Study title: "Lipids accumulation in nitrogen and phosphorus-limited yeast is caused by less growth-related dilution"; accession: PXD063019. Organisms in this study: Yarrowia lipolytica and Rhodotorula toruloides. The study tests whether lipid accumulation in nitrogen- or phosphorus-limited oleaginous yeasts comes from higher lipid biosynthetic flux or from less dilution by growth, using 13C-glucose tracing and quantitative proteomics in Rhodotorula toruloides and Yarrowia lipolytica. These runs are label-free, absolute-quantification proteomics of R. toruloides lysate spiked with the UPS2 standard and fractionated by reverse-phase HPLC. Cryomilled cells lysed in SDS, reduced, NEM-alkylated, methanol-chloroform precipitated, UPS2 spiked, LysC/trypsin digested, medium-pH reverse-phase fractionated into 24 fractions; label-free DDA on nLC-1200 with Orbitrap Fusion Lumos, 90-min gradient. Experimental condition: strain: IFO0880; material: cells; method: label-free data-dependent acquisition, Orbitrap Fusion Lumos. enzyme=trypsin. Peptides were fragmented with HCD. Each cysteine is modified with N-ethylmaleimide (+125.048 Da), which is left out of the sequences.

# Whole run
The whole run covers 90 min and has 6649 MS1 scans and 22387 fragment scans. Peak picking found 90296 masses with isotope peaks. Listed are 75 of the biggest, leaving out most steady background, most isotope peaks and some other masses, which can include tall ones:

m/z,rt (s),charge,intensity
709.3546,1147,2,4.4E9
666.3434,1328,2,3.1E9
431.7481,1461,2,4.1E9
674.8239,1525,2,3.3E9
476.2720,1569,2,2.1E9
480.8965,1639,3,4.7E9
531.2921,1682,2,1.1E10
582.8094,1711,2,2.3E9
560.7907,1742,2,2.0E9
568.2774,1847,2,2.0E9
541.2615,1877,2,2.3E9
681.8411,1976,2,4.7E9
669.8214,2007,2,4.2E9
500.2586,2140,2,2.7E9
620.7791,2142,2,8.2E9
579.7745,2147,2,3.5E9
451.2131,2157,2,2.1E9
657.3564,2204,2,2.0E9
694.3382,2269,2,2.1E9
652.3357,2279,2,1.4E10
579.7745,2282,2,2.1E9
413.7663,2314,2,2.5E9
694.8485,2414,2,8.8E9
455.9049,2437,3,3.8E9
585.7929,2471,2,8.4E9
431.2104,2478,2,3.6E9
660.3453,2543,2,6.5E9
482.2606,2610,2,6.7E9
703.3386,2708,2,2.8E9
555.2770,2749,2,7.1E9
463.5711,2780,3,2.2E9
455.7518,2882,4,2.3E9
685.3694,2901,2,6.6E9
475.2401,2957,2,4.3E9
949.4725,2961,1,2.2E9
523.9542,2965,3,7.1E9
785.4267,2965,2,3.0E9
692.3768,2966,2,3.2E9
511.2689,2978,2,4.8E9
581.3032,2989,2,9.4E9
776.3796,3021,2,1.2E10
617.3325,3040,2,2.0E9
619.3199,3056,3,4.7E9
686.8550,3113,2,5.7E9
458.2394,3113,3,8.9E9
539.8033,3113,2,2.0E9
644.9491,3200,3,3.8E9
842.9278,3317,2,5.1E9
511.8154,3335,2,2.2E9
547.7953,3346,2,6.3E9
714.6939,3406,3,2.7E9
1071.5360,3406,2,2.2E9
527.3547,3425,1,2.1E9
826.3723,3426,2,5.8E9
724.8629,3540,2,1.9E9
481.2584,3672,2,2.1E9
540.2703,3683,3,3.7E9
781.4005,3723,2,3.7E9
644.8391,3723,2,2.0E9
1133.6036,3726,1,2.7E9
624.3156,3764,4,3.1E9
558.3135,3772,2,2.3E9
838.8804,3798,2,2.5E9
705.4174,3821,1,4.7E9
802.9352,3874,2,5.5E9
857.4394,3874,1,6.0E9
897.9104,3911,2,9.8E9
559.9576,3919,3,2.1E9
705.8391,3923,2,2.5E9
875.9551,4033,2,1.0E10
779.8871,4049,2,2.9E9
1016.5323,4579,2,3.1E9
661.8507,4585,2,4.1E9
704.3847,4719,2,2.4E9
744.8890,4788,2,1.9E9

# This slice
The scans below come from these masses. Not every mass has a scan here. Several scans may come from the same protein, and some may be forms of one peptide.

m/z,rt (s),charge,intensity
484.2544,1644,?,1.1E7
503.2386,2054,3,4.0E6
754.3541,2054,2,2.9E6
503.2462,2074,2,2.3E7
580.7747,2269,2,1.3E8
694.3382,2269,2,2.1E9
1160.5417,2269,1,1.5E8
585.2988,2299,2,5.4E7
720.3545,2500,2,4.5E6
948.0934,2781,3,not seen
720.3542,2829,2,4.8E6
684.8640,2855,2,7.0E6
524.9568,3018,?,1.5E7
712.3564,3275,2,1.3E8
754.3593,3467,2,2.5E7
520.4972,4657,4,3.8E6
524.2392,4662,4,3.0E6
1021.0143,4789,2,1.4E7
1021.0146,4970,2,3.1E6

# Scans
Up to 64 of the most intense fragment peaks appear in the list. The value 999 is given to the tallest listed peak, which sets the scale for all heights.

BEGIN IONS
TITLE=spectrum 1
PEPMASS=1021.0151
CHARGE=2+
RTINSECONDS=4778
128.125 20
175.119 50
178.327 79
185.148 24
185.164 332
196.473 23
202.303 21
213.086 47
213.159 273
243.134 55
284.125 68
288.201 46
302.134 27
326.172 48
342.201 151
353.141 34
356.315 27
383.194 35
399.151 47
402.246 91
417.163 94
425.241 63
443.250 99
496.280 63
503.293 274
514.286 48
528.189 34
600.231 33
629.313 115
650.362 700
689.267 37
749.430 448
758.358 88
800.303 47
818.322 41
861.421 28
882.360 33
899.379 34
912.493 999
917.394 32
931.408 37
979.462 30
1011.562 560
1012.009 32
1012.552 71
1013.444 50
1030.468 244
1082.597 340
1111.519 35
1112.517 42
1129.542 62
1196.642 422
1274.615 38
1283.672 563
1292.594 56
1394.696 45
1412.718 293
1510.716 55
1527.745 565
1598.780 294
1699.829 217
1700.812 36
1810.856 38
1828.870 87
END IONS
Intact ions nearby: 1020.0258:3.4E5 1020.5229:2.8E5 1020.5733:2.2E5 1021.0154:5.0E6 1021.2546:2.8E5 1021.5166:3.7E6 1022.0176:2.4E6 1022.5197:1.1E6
Peak annotations:
  175.119 y1 +R
  288.201 y2 +L
  402.246 y3 +N
  503.293 y4 +T
  650.362 y5 +F
  749.430 y6 +V
  912.493 y7 +Y
  1011.562 y8 +V
  1082.597 y9 +A
  1196.642 y10 +N
  1283.672 y11 +S
  1412.718 y12 +E
  1527.745 y13 +D
  1598.780 y14 +A
  1699.829 y15 +T
  1828.870 y16 +E
  213.159 b2 +VI
  342.201 b3 +E
  443.250 b4 +T
  514.286 b5 +A
  629.313 b6 +D
  758.358 b7 +E
  1030.468 b10 +SNA
  1129.542 b11 +V
  1292.594 b12 +Y
  1394.696 y12-H2O
  1510.716 y13-NH3
  1810.856 y16-H2O
  425.241 b4-H2O
  496.280 b5-H2O
  1013.444 b10-NH3
  1111.519 b11-H2O
  1112.517 b11-NH3
  185.164 a2
  1012.009 p-H2O²⁺
  243.134 IE internal
  284.125 ETA-H2O internal
  302.134 ETA internal
  417.163 ETAD internal
Interpretation: VIETADESNAVYVFTNLR
P(correct): 99%
From: Cytidine deaminase-like protein (FGENESH: predicted gene_2.450, A0A0K3CA69)

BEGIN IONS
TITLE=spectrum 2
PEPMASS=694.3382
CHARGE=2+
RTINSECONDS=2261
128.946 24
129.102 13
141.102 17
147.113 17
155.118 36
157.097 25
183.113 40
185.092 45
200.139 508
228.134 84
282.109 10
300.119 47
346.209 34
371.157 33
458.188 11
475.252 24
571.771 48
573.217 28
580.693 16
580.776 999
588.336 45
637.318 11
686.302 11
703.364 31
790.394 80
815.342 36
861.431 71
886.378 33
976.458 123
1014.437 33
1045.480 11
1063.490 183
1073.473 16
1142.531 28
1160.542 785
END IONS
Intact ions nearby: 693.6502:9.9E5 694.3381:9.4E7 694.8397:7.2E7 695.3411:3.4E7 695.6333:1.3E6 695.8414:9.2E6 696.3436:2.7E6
Peak annotations:
  147.113 y1 +K
  346.209 y3 +AQ
  475.252 y4 +E
  588.336 y5 +L
  703.364 y6 +D
  790.394 y7 +S
  861.431 y8 +A
  976.458 y9 +D
  1063.490 y10 +S
  1160.542 y11 +P
  580.776 y11²⁺
  637.318 y12²⁺ +I
  228.134 b2 +NI
  129.102 y1-H2O
  1045.480 y10-H2O
  1142.531 y11-H2O
  571.771 y11-H2O²⁺
  200.139 a2
  157.097 PS-CO internal
  185.092 PS internal
  282.109 PSD-H2O internal
  300.119 PSD internal
  371.157 PSDA internal
  458.188 PSDAS internal
  573.217 PSDASD internal
Interpretation: NIPSDASDLEAQK
P(correct): 99%
From: Cytidine deaminase-like protein (FGENESH: predicted gene_2.450, A0A0K3CA69)

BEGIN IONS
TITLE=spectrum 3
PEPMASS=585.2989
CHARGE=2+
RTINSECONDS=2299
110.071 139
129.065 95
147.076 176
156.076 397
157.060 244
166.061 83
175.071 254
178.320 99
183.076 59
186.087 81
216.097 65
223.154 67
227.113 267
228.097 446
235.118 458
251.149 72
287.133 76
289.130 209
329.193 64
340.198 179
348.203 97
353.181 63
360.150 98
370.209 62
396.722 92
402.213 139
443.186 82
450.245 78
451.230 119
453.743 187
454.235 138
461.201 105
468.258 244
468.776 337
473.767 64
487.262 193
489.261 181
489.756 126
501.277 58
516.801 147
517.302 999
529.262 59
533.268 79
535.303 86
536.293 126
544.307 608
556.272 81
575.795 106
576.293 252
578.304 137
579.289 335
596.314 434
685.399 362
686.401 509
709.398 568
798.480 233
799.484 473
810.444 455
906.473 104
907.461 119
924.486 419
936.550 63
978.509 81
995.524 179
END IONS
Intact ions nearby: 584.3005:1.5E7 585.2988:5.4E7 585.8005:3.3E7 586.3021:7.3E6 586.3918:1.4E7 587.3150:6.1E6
Peak annotations:
  156.076 y1 +H
  227.113 y2 +A
  340.198 y3 +L
  468.258 y4 +Q
  596.314 y5 +Q
  709.398 y6 +L
  810.444 y7 +T
  924.486 y8 +N
  995.524 y9 +A
  175.071 b2 +SS
  360.150 b4 +AN
  461.201 b5 +T
  450.245 y4-H2O
  451.230 y4-NH3
  579.289 y5-NH3
  396.722 y7-H2O²⁺
  906.473 y8-H2O
  907.461 y8-NH3
  453.743 y8-H2O²⁺
  454.235 y8-NH3²⁺
  489.261 y9-H2O²⁺
  489.756 y9-NH3²⁺
  533.268 y10-NH3²⁺
  157.060 b2-H2O
  228.097 b3-H2O
  443.186 b5-H2O
  556.272 b6-H2O
  147.076 a2
  576.293 p-H2O²⁺
  186.087 AN internal
  216.097 NT internal
  287.133 ANT internal
  370.209 LQQ internal
  110.071 Imm-H
Interpretation: SSANTLQQLAH
P(correct): 99%
From: PX domain-containing protein (AAT19DRAFT_12036, A0A2T0AF50)

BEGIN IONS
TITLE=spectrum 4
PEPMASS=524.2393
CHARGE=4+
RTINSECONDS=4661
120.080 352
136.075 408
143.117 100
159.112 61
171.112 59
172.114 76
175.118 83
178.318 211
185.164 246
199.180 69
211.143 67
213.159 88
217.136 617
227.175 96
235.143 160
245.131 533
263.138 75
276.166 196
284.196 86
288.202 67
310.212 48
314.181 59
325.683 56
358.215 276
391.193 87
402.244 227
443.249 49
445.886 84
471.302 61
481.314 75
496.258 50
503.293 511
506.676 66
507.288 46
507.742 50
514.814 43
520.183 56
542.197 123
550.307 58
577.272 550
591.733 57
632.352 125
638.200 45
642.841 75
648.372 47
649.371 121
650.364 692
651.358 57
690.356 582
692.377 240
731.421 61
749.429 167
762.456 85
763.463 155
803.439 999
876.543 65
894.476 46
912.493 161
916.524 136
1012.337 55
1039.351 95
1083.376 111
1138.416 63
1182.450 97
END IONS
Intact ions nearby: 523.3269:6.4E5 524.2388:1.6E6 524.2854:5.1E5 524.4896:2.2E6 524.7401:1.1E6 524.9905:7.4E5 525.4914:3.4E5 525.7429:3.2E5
Against scan 1, the neutral mass is about 52.91 Da heavier. The peaks in common include scan 1's b4, y1, y2, y3, y4, y5, y6 and y7. Moved by the same mass: scan 1's b10 to 1083.376, b11 to 1182.450.
Peak annotations:
  175.118 y1 +R
  288.202 y2 +L
  402.244 y3 +N
  503.293 y4 +T
  650.364 y5 +F
  325.683 y5²⁺
  749.429 y6 +V
  912.493 y7 +Y
  213.159 b2 +VI
  443.249 b4 +ET
  1012.337 b9
  1083.376 b10 +A
  1182.450 b11 +V
  632.352 y5-H2O
  731.421 y6-H2O
  894.476 y7-H2O
  185.164 a2
  120.080 Imm-F
  136.075 Imm-Y
Interpretation: VIETADESNAVYVFTNLR and an iron(III) ion in place of three protons (+52.911 Da), position not fixed by the fragments
P(correct): 90%
From: Cytidine deaminase-like protein (FGENESH: predicted gene_2.450, A0A0K3CA69)

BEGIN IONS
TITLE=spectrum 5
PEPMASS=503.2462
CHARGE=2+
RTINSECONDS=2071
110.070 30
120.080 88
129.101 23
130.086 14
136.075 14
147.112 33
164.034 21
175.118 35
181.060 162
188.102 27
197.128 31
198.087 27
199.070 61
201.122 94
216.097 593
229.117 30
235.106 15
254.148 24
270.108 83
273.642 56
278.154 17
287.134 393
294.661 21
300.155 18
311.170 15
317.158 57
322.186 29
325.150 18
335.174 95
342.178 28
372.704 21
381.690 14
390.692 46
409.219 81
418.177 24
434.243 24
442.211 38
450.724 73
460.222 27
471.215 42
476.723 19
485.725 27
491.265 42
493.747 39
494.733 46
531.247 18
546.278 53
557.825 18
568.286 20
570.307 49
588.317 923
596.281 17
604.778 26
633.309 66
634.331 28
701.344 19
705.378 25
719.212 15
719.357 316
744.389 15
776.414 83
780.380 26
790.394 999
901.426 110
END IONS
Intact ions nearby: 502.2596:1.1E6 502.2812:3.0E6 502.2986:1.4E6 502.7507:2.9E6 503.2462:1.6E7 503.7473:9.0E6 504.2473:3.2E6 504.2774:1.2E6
Peak annotations:
  147.112 y1 +K
  278.154 y2 +M
  335.174 y3 +G
  434.243 y4 +V
  491.265 y5 +G
  588.317 y6 +P
  294.661 y6²⁺
  719.357 y7 +M
  790.394 y8 +A
  216.097 b2 +SQ
  287.134 b3 +A
  418.177 b4 +M
  129.101 y1-H2O
  130.086 y1-NH3
  901.426 y9-NH3
  198.087 b2-H2O
  199.070 b2-NH3
  270.108 b3-NH3
  188.102 a2
  494.733 p-NH3²⁺
  254.148 PGV internal
  311.170 PGVG internal
  442.211 PGVGM internal
Interpretation: SQAMPGVGMK
P(correct): 99%
From: 30S ribosomal protein S10 (FGENESH: predicted gene_9.434, A0A0K3CKL1)

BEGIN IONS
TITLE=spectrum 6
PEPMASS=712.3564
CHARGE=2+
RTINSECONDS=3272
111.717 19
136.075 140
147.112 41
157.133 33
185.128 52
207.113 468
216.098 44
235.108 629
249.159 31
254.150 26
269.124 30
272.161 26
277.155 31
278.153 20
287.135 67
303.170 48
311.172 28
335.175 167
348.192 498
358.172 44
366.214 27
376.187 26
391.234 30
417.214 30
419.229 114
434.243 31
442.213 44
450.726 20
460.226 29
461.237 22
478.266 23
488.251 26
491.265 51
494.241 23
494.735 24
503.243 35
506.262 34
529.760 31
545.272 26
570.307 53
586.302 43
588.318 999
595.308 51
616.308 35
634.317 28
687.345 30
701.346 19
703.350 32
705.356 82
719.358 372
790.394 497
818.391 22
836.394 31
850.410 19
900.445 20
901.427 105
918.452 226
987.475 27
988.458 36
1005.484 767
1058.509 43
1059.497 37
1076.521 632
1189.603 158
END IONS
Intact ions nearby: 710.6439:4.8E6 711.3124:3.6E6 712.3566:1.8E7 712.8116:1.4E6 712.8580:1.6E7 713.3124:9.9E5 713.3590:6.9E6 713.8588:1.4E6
Relative to scan 5, this peptide measures about 418.22 Da heavier. The peaks in common include scan 5's y1, y2, y3, y4, y5, y6, y7 and y8. Shifted by that mass: that scan's b2 to 634.317 (b6 here), b3 to 705.356 (b7 here), b4 to 836.394 (b8 here).
Peak annotations:
  147.112 y1 +K
  278.153 y2 +M
  335.175 y3 +G
  434.243 y4 +V
  491.265 y5 +G
  588.318 y6 +P
  719.358 y7 +M
  790.394 y8 +A
  918.452 y9 +Q
  1005.484 y10 +S
  503.243 y10²⁺
  1076.521 y11 +A
  1189.603 y12 +L
  595.308 y12²⁺
  235.108 b2 +AY
  348.192 b3 +L
  419.229 b4 +A
  506.262 b5 +S
  634.317 b6 +Q
  705.356 b7 +A
  836.394 b8 +M
  417.214 y4-NH3
  901.427 y9-NH3
  987.475 y10-H2O
  988.458 y10-NH3
  494.241 y10-H2O²⁺
  494.735 y10-NH3²⁺
  1058.509 y11-H2O
  1059.497 y11-NH3
  529.760 y11-H2O²⁺
  586.302 y12-H2O²⁺
  488.251 b5-H2O
  616.308 b6-H2O
  687.345 b7-H2O
  818.391 b8-H2O
  207.113 a2
  391.234 a4
  478.266 a5
  703.350 p-H2O²⁺
  157.133 LA-CO internal
  185.128 LA internal
  216.098 SQ internal
  249.159 YL-CO internal
  254.150 PGV internal
  269.124 ASQ-H2O internal
  272.161 LAS internal
  277.155 YL internal
  287.135 ASQ internal
  311.172 PGVG internal
  358.172 ASQA internal
  442.213 PGVGM internal
  136.075 Imm-Y
Interpretation: AYLASQAMPGVGMK
P(correct): 99%
From: 30S ribosomal protein S10 (FGENESH: predicted gene_9.434, A0A0K3CKL1)

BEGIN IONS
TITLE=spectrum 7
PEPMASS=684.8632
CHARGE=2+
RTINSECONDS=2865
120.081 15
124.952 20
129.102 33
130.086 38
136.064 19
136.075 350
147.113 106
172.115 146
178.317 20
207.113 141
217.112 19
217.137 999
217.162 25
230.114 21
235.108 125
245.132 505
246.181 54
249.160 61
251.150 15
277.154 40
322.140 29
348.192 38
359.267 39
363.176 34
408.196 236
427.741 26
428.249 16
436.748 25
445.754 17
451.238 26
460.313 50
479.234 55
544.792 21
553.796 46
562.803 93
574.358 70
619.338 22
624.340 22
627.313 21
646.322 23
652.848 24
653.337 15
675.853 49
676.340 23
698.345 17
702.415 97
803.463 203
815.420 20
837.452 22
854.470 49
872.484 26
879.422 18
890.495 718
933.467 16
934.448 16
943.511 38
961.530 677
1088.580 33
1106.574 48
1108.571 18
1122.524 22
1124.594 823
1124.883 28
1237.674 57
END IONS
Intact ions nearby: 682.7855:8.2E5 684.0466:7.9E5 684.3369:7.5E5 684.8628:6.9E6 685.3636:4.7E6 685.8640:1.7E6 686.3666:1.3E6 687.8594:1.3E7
Peak annotations:
  147.113 y1 +K
  246.181 y2 +V
  359.267 y3 +L
  460.313 y4 +T
  574.358 y5 +N
  702.415 y6 +Q
  803.463 y7 +T
  890.495 y8 +S
  445.754 y8²⁺
  961.530 y9 +A
  1124.594 y10 +Y
  562.803 y10²⁺
  1237.674 y11 +L
  619.338 y11²⁺
  245.132 b2 +ML
  408.196 b3 +Y
  479.234 b4 +A
  129.102 y1-H2O
  130.086 y1-NH3
  872.484 y8-H2O
  436.748 y8-H2O²⁺
  943.511 y9-H2O
  1106.574 y10-H2O
  553.796 y10-H2O²⁺
  217.137 a2
  451.238 a4
  675.853 p-H2O²⁺
  207.113 YA-CO internal
  230.114 TQ internal
  235.108 YA internal
  249.160 LY-CO internal
  277.154 LY internal
  322.140 YAS internal
  348.192 LYA internal
  428.249 NTLV internal
  136.075 Imm-Y
Interpretation: MLYASTQNTLVK
P(correct): 99%
From: PX domain-containing protein (AAT19DRAFT_12036, A0A2T0AF50)

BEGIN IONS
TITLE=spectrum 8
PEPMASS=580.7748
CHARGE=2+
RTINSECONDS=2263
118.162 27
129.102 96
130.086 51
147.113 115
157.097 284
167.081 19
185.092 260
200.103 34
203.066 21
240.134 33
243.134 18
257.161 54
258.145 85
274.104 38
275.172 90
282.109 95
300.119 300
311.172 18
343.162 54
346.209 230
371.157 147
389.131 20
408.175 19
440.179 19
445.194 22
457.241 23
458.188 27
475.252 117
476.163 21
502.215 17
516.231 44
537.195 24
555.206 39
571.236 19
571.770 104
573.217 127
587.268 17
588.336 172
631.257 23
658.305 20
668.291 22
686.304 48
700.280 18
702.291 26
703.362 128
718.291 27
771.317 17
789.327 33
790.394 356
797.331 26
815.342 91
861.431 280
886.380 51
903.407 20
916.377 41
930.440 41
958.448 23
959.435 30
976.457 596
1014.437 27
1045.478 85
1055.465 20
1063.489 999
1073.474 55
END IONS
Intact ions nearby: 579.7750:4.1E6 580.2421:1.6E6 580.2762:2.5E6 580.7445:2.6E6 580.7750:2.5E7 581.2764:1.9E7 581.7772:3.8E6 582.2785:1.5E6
Against scan 2, this peptide measures about 227.13 Da lighter. The two peak together, so the shorter may have broken off the longer in the ion source. The peaks in common include scan 2's y3, y4, y5, y6, y7, y8, y9 and y10.
Peak annotations:
  147.113 y1 +K
  275.172 y2 +Q
  346.209 y3 +A
  475.252 y4 +E
  588.336 y5 +L
  703.362 y6 +D
  790.394 y7 +S
  861.431 y8 +A
  976.457 y9 +D
  1063.489 y10 +S
  185.092 b2 +PS
  300.119 b3 +D
  371.157 b4 +A
  458.188 b5 +S
  573.217 b6 +D
  686.304 b7 +L
  815.342 b8 +E
  886.380 b9 +A
  1014.437 b10 +Q
  129.102 y1-H2O
  130.086 y1-NH3
  257.161 y2-H2O
  258.145 y2-NH3
  457.241 y4-H2O
  958.448 y9-H2O
  959.435 y9-NH3
  1045.478 y10-H2O
  167.081 b2-H2O
  282.109 b3-H2O
  440.179 b5-H2O
  555.206 b6-H2O
  668.291 b7-H2O
  797.331 b8-H2O
  157.097 a2
  343.162 a4
  658.305 a7
  571.770 p-H2O²⁺
  200.103 AQ internal
  203.066 SD internal
  243.134 LE internal
  274.104 SDA internal
  389.131 DASD internal
  445.194 SDLE internal
Interpretation: PSDASDLEAQK
P(correct): 99%
From: Cytidine deaminase-like protein (FGENESH: predicted gene_2.450, A0A0K3CA69)

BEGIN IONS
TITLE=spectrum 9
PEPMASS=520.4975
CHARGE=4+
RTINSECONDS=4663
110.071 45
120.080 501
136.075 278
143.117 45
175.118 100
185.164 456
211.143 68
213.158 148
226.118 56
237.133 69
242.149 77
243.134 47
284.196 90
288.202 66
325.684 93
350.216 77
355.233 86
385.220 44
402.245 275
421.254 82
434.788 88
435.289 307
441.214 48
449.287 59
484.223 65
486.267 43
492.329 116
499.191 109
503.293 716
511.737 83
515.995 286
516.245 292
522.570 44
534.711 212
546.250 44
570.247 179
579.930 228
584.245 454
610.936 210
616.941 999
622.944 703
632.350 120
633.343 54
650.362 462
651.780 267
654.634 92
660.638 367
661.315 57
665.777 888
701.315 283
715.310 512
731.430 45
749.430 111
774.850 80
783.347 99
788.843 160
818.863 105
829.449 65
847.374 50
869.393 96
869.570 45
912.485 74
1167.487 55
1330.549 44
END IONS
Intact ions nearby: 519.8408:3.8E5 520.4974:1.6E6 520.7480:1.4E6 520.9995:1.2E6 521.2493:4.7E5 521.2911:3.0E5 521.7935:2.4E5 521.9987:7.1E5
Compared with scan 1, this peptide measures about 37.95 Da heavier. Recurring here: scan 1's b2, y1, y2, y3, y4, y5, y6 and y7. Moved by the same mass: that scan's b11 to 1167.487, b12 to 1330.549.
Peak annotations:
  175.118 y1 +R
  288.202 y2 +L
  402.245 y3 +N
  503.293 y4 +T
  650.362 y5 +F
  325.684 y5²⁺
  749.430 y6 +V
  912.485 y7 +Y
  783.347 y13²⁺
  818.863 y14²⁺ +A
  869.393 y15²⁺ +T
  213.158 b2 +VI
  1167.487 b11
  1330.549 b12 +Y
  385.220 y3-NH3
  486.267 y4-NH3
  632.350 y5-H2O
  633.343 y5-NH3
  731.430 y6-H2O
  185.164 a2
  515.995 p-H2O⁴⁺
  516.245 p-NH3⁴⁺
  120.080 Imm-F
  136.075 Imm-Y
Interpretation: VIETADESNAVYVFTNLR with a calcium ion in place of two protons (+37.947 Da) (unlocalised)
P(correct): 90%
From: Cytidine deaminase-like protein (FGENESH: predicted gene_2.450, A0A0K3CA69)

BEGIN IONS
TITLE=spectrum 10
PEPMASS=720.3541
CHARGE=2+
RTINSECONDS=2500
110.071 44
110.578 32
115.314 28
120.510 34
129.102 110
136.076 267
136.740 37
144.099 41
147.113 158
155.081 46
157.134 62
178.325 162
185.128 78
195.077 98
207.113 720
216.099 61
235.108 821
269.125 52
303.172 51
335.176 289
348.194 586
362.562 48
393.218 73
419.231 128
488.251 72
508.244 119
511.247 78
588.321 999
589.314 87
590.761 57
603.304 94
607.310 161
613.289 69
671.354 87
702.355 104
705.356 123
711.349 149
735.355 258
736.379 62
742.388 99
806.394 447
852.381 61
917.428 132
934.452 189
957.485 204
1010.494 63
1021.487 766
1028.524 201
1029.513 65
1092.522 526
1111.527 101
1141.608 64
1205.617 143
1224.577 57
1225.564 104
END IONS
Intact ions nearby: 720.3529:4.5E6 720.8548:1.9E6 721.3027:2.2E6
Relative to scan 6, the neutral mass is about 16.00 Da heavier. Shared peaks include scan 6's b2, b3, b4, b7, y1, y3 and y6. Shifted by that mass, divided by the ion's charge: that scan's y7 to 735.355, y8 to 806.394, y9 to 934.452, y10 to 1021.487, y10²⁺ to 511.247.
Peak annotations:
  147.113 y1 +K
  335.176 y3 +GM
  588.321 y6 +PGV
  735.355 y7 +M(ox)
  806.394 y8 +A
  934.452 y9 +Q
  1021.487 y10 +S
  511.247 y10²⁺
  1092.522 y11 +A
  1205.617 y12 +L
  603.304 y12²⁺
  235.108 b2 +AY
  348.194 b3 +L
  419.231 b4 +A
  705.356 b7 +SQA
  129.102 y1-H2O
  671.354 y7-CH4SO
  917.428 y9-NH3
  957.485 y10-CH4SO
  1028.524 y11-CH4SO
  1141.608 y12-CH4SO
  488.251 b5-H2O
  207.113 a2
  711.349 p-H2O²⁺
  155.081 PG internal
  157.134 LA-CO internal
  185.128 LA internal
  216.099 SQ internal
  136.076 Imm-Y
Interpretation: AYLASQAM(ox)PGVGMK
P(correct): 99%
From: 30S ribosomal protein S10 (FGENESH: predicted gene_9.434, A0A0K3CKL1)

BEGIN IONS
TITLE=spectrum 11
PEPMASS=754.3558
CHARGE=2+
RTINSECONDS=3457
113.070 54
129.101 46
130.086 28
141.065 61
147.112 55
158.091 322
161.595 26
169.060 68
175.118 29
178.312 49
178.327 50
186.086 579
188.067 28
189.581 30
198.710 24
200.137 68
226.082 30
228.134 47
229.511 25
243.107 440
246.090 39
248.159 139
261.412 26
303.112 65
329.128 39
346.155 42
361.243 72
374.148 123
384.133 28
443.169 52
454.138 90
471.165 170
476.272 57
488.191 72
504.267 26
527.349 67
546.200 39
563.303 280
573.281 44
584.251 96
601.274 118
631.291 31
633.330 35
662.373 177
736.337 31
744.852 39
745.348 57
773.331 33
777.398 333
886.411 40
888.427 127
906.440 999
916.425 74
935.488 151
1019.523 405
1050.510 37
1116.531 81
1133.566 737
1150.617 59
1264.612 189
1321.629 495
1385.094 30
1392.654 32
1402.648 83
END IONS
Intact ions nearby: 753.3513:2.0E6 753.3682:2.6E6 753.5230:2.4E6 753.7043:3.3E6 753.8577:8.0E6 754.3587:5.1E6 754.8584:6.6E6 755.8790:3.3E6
Peak annotations:
  147.112 y1 +K
  248.159 y2 +T
  361.243 y3 +I
  476.272 y4 +D
  563.303 y5 +S
  662.373 y6 +V
  777.398 y7 +D
  906.440 y8 +E
  1019.523 y9 +I
  1133.566 y10 +N
  1264.612 y11 +M
  1321.629 y12 +G
  1392.654 y13 +A
  186.086 b2 +NA
  243.107 b3 +G
  374.148 b4 +M
  488.191 b5 +N
  601.274 b6 +I
  129.101 y1-H2O
  130.086 y1-NH3
  888.427 y8-H2O
  1116.531 y10-NH3
  169.060 b2-NH3
  226.082 b3-NH3
  471.165 b5-NH3
  584.251 b6-NH3
  158.091 a2
  346.155 a4
  573.281 a6
  744.852 p-H2O²⁺
  745.348 p-NH3²⁺
  200.137 NI-CO internal
  228.134 NI internal
  246.090 MN internal
  303.112 GMN internal
Interpretation: NAGMNIEDVSDITK with an M+1 precursor
P(correct): 90%
From: Cytidine deaminase-like protein (FGENESH: predicted gene_2.450, A0A0K3CA69)

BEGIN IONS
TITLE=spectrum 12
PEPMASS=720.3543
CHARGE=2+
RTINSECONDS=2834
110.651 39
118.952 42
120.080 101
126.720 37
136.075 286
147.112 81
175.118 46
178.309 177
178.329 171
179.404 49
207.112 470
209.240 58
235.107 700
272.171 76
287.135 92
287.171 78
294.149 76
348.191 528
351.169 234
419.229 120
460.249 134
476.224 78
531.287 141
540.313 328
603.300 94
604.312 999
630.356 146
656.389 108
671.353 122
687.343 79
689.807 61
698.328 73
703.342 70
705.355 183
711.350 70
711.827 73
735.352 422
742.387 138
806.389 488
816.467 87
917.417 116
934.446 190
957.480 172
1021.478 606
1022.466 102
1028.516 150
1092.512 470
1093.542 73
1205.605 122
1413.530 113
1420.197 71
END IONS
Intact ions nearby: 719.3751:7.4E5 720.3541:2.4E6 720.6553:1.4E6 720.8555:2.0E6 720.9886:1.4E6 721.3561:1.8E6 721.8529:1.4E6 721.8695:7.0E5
Same precursor as scan 10, but 6 min later. A modification may sit on another residue here, which would move the fragments between the two sites. Shared peaks include that scan's y1, y7, y8, y9, y10, y11, y12 and y12²⁺.
Peak annotations:
  147.112 y1 +K
  294.149 y2 +M(ox)
  351.169 y3 +G
  604.312 y6 +PGV
  735.352 y7 +M
  806.389 y8 +A
  934.446 y9 +Q
  1021.478 y10 +S
  1092.512 y11 +A
  1205.605 y12 +L
  603.300 y12²⁺
  235.107 b2 +AY
  348.191 b3 +L
  419.229 b4 +A
  705.355 b7 +SQA
  287.171 y3-CH4SO
  540.313 y6-CH4SO
  671.353 y7-CH4SO
  742.387 y8-CH4SO
  917.417 y9-NH3
  957.480 y10-CH4SO
  1028.516 y11-CH4SO
  687.343 b7-H2O
  207.112 a2
  711.350 p-H2O²⁺
  287.135 ASQ internal
  136.075 Imm-Y
Interpretation: AYLASQAMPGVGM(ox)K
P(correct): 99%
From: 30S ribosomal protein S10 (FGENESH: predicted gene_9.434, A0A0K3CKL1)

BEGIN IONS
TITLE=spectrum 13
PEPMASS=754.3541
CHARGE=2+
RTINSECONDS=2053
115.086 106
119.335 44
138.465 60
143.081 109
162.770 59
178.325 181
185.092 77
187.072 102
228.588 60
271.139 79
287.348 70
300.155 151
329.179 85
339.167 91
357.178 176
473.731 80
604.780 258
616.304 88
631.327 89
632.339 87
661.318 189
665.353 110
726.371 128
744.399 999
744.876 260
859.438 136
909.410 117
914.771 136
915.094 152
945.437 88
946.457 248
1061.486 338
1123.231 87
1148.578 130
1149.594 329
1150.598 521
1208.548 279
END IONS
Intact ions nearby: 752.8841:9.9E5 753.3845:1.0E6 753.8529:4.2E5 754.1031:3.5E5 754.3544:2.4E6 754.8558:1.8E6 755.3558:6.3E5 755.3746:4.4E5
Peak annotations:
  744.399 y7
  859.438 y8 +D
  946.457 y9 +S
  473.731 y9²⁺
  1061.486 y10 +D
  1208.548 y11 +F
  604.780 y11²⁺
  661.318 y12²⁺ +I
  187.072 b2 +GE
  300.155 b3 +I
Interpretation: GEIFDSDPAGSERK
P(correct): 90%
From: Cytidine deaminase-like protein (FGENESH: predicted gene_2.450, A0A0K3CA69)

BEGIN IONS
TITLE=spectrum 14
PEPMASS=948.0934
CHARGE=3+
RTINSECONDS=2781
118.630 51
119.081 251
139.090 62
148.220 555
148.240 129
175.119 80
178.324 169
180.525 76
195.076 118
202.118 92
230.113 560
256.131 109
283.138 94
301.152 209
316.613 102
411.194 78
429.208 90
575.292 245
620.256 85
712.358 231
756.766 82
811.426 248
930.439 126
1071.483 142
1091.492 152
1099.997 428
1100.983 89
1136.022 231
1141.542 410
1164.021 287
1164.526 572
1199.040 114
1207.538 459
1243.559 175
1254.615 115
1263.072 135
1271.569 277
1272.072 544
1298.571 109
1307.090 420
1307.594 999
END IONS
Peak annotations:
  175.119 y1 +R
  575.292 y5
  712.358 y6 +H
  811.426 y7 +V
  1141.542 y11
  1254.615 y12 +L
  1071.483 y20²⁺
  1099.997 y21²⁺ +G
  1164.021 y23²⁺ +GA
  1207.538 y24²⁺ +S
  1271.569 y26²⁺ +GA
  1307.090 y27²⁺ +A
  230.113 b2 +TQ
  301.152 b3 +A
  429.208 b5 +GA
  1091.492 y21-NH3²⁺
  1199.040 y24-NH3²⁺
  1263.072 y26-NH3²⁺
  1298.571 y27-NH3²⁺
  283.138 b3-H2O
  411.194 b5-H2O
  202.118 a2
  1164.526 y23²⁺+i
  1272.072 y26²⁺+i
  1307.594 y27²⁺+i
Interpretation: TQAGASGAGGCLGDESTLGGTDVHGQQSR
P(correct): 90%
From: BY PROTMAP: gi|472586593|gb|EMS24112.1| RecQ family helicase MusN [Rhodosporidium toruloides NP11] gi|647397998|emb|CDR41526.1| RHTO0S06e02674g1_1 [Rhodosporidium toruloides] (FGENESH: predicted gene_2.114, A0A0K3C5W2)

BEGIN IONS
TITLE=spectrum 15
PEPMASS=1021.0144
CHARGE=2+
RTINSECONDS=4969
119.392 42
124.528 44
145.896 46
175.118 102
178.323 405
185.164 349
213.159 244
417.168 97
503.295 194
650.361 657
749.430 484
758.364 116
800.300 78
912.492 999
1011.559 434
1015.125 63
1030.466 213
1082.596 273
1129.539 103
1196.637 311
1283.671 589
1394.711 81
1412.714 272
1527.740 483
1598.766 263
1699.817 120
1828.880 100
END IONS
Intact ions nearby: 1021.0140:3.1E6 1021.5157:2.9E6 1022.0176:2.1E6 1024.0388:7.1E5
The same precursor as scan 1, but 3 min later. Shared peaks include scan 1's y9, y10, y11, y12, y13, y14, y15 and y16.
Peak annotations:
  175.118 y1 +R
  503.295 y4 +TNL
  650.361 y5 +F
  749.430 y6 +V
  912.492 y7 +Y
  1011.559 y8 +V
  1082.596 y9 +A
  1196.637 y10 +N
  1283.671 y11 +S
  1412.714 y12 +E
  1527.740 y13 +D
  1598.766 y14 +A
  1699.817 y15 +T
  1828.880 y16 +E
  213.159 b2 +VI
  1030.466 b10
  1129.539 b11 +V
  1394.711 y12-H2O
  185.164 a2
Interpretation: VIETADESNAVYVFTNLR
P(correct): 99%
From: Cytidine deaminase-like protein (FGENESH: predicted gene_2.450, A0A0K3CA69)

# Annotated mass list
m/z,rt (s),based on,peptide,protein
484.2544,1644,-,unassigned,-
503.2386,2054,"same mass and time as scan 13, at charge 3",GEIFDSDPAGSERK,Cytidine deaminase-like protein (A0A0K3CA69)
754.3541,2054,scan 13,GEIFDSDPAGSERK,Cytidine deaminase-like protein (A0A0K3CA69)
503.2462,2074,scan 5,SQAMPGVGMK,30S ribosomal protein S10 (A0A0K3CKL1)
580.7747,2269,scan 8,PSDASDLEAQK,Cytidine deaminase-like protein (A0A0K3CA69)
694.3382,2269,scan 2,NIPSDASDLEAQK,Cytidine deaminase-like protein (A0A0K3CA69)
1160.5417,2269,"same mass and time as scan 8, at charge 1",PSDASDLEAQK,Cytidine deaminase-like protein (A0A0K3CA69)
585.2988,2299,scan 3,SSANTLQQLAH,PX domain-containing protein (A0A2T0AF50)
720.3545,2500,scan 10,AYLASQAM(ox)PGVGMK,30S ribosomal protein S10 (A0A0K3CKL1)
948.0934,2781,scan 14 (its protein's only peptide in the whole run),TQAGASGAGGCLGDESTLGGTDVHGQQSR,BY PROTMAP: gi|472586593|gb|EMS24112.1| RecQ family helicase MusN [Rhodosporidium toruloides NP11] gi|647397998|emb|CDR41526.1| RHTO0S06e02674g1_1 [Rhodosporidium toruloides] (A0A0K3C5W2) (rests on one peptide)
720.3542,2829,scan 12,AYLASQAMPGVGM(ox)K,30S ribosomal protein S10 (A0A0K3CKL1)
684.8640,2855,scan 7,MLYASTQNTLVK,PX domain-containing protein (A0A2T0AF50)
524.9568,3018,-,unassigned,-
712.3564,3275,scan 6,AYLASQAMPGVGMK,30S ribosomal protein S10 (A0A0K3CKL1)
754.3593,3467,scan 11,NAGMNIEDVSDITK with an M+1 precursor,Cytidine deaminase-like protein (A0A0K3CA69)
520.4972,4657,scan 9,VIETADESNAVYVFTNLR + a calcium ion in place of two protons (+37.947 Da) (site open),Cytidine deaminase-like protein (A0A0K3CA69)
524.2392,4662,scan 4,VIETADESNAVYVFTNLR with an iron(III) ion in place of three protons (+52.911 Da) (unlocalised),Cytidine deaminase-like protein (A0A0K3CA69)
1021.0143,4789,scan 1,VIETADESNAVYVFTNLR,Cytidine deaminase-like protein (A0A0K3CA69)
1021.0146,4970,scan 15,VIETADESNAVYVFTNLR,Cytidine deaminase-like protein (A0A0K3CA69)

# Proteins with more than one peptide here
- Scans 1, 2, 4, 8, 9, 11, 13 and 15: 5 peptides of Cytidine deaminase-like protein (FGENESH: predicted gene_2.450, A0A0K3CA69). These scans cover residues 45-58, 82-94, 517-530 and 598-615 of its 619 residues.
- Scans 3 and 7: 2 peptides of PX domain-containing protein (AAT19DRAFT_12036, A0A2T0AF50). These scans cover residues 113-124 and 999-1009 of its 1245 residues.
- Scans 5, 6, 10 and 12: 2 peptides of 30S ribosomal protein S10 (FGENESH: predicted gene_9.434, A0A0K3CKL1). These scans cover residues 186-199 of its 295 residues.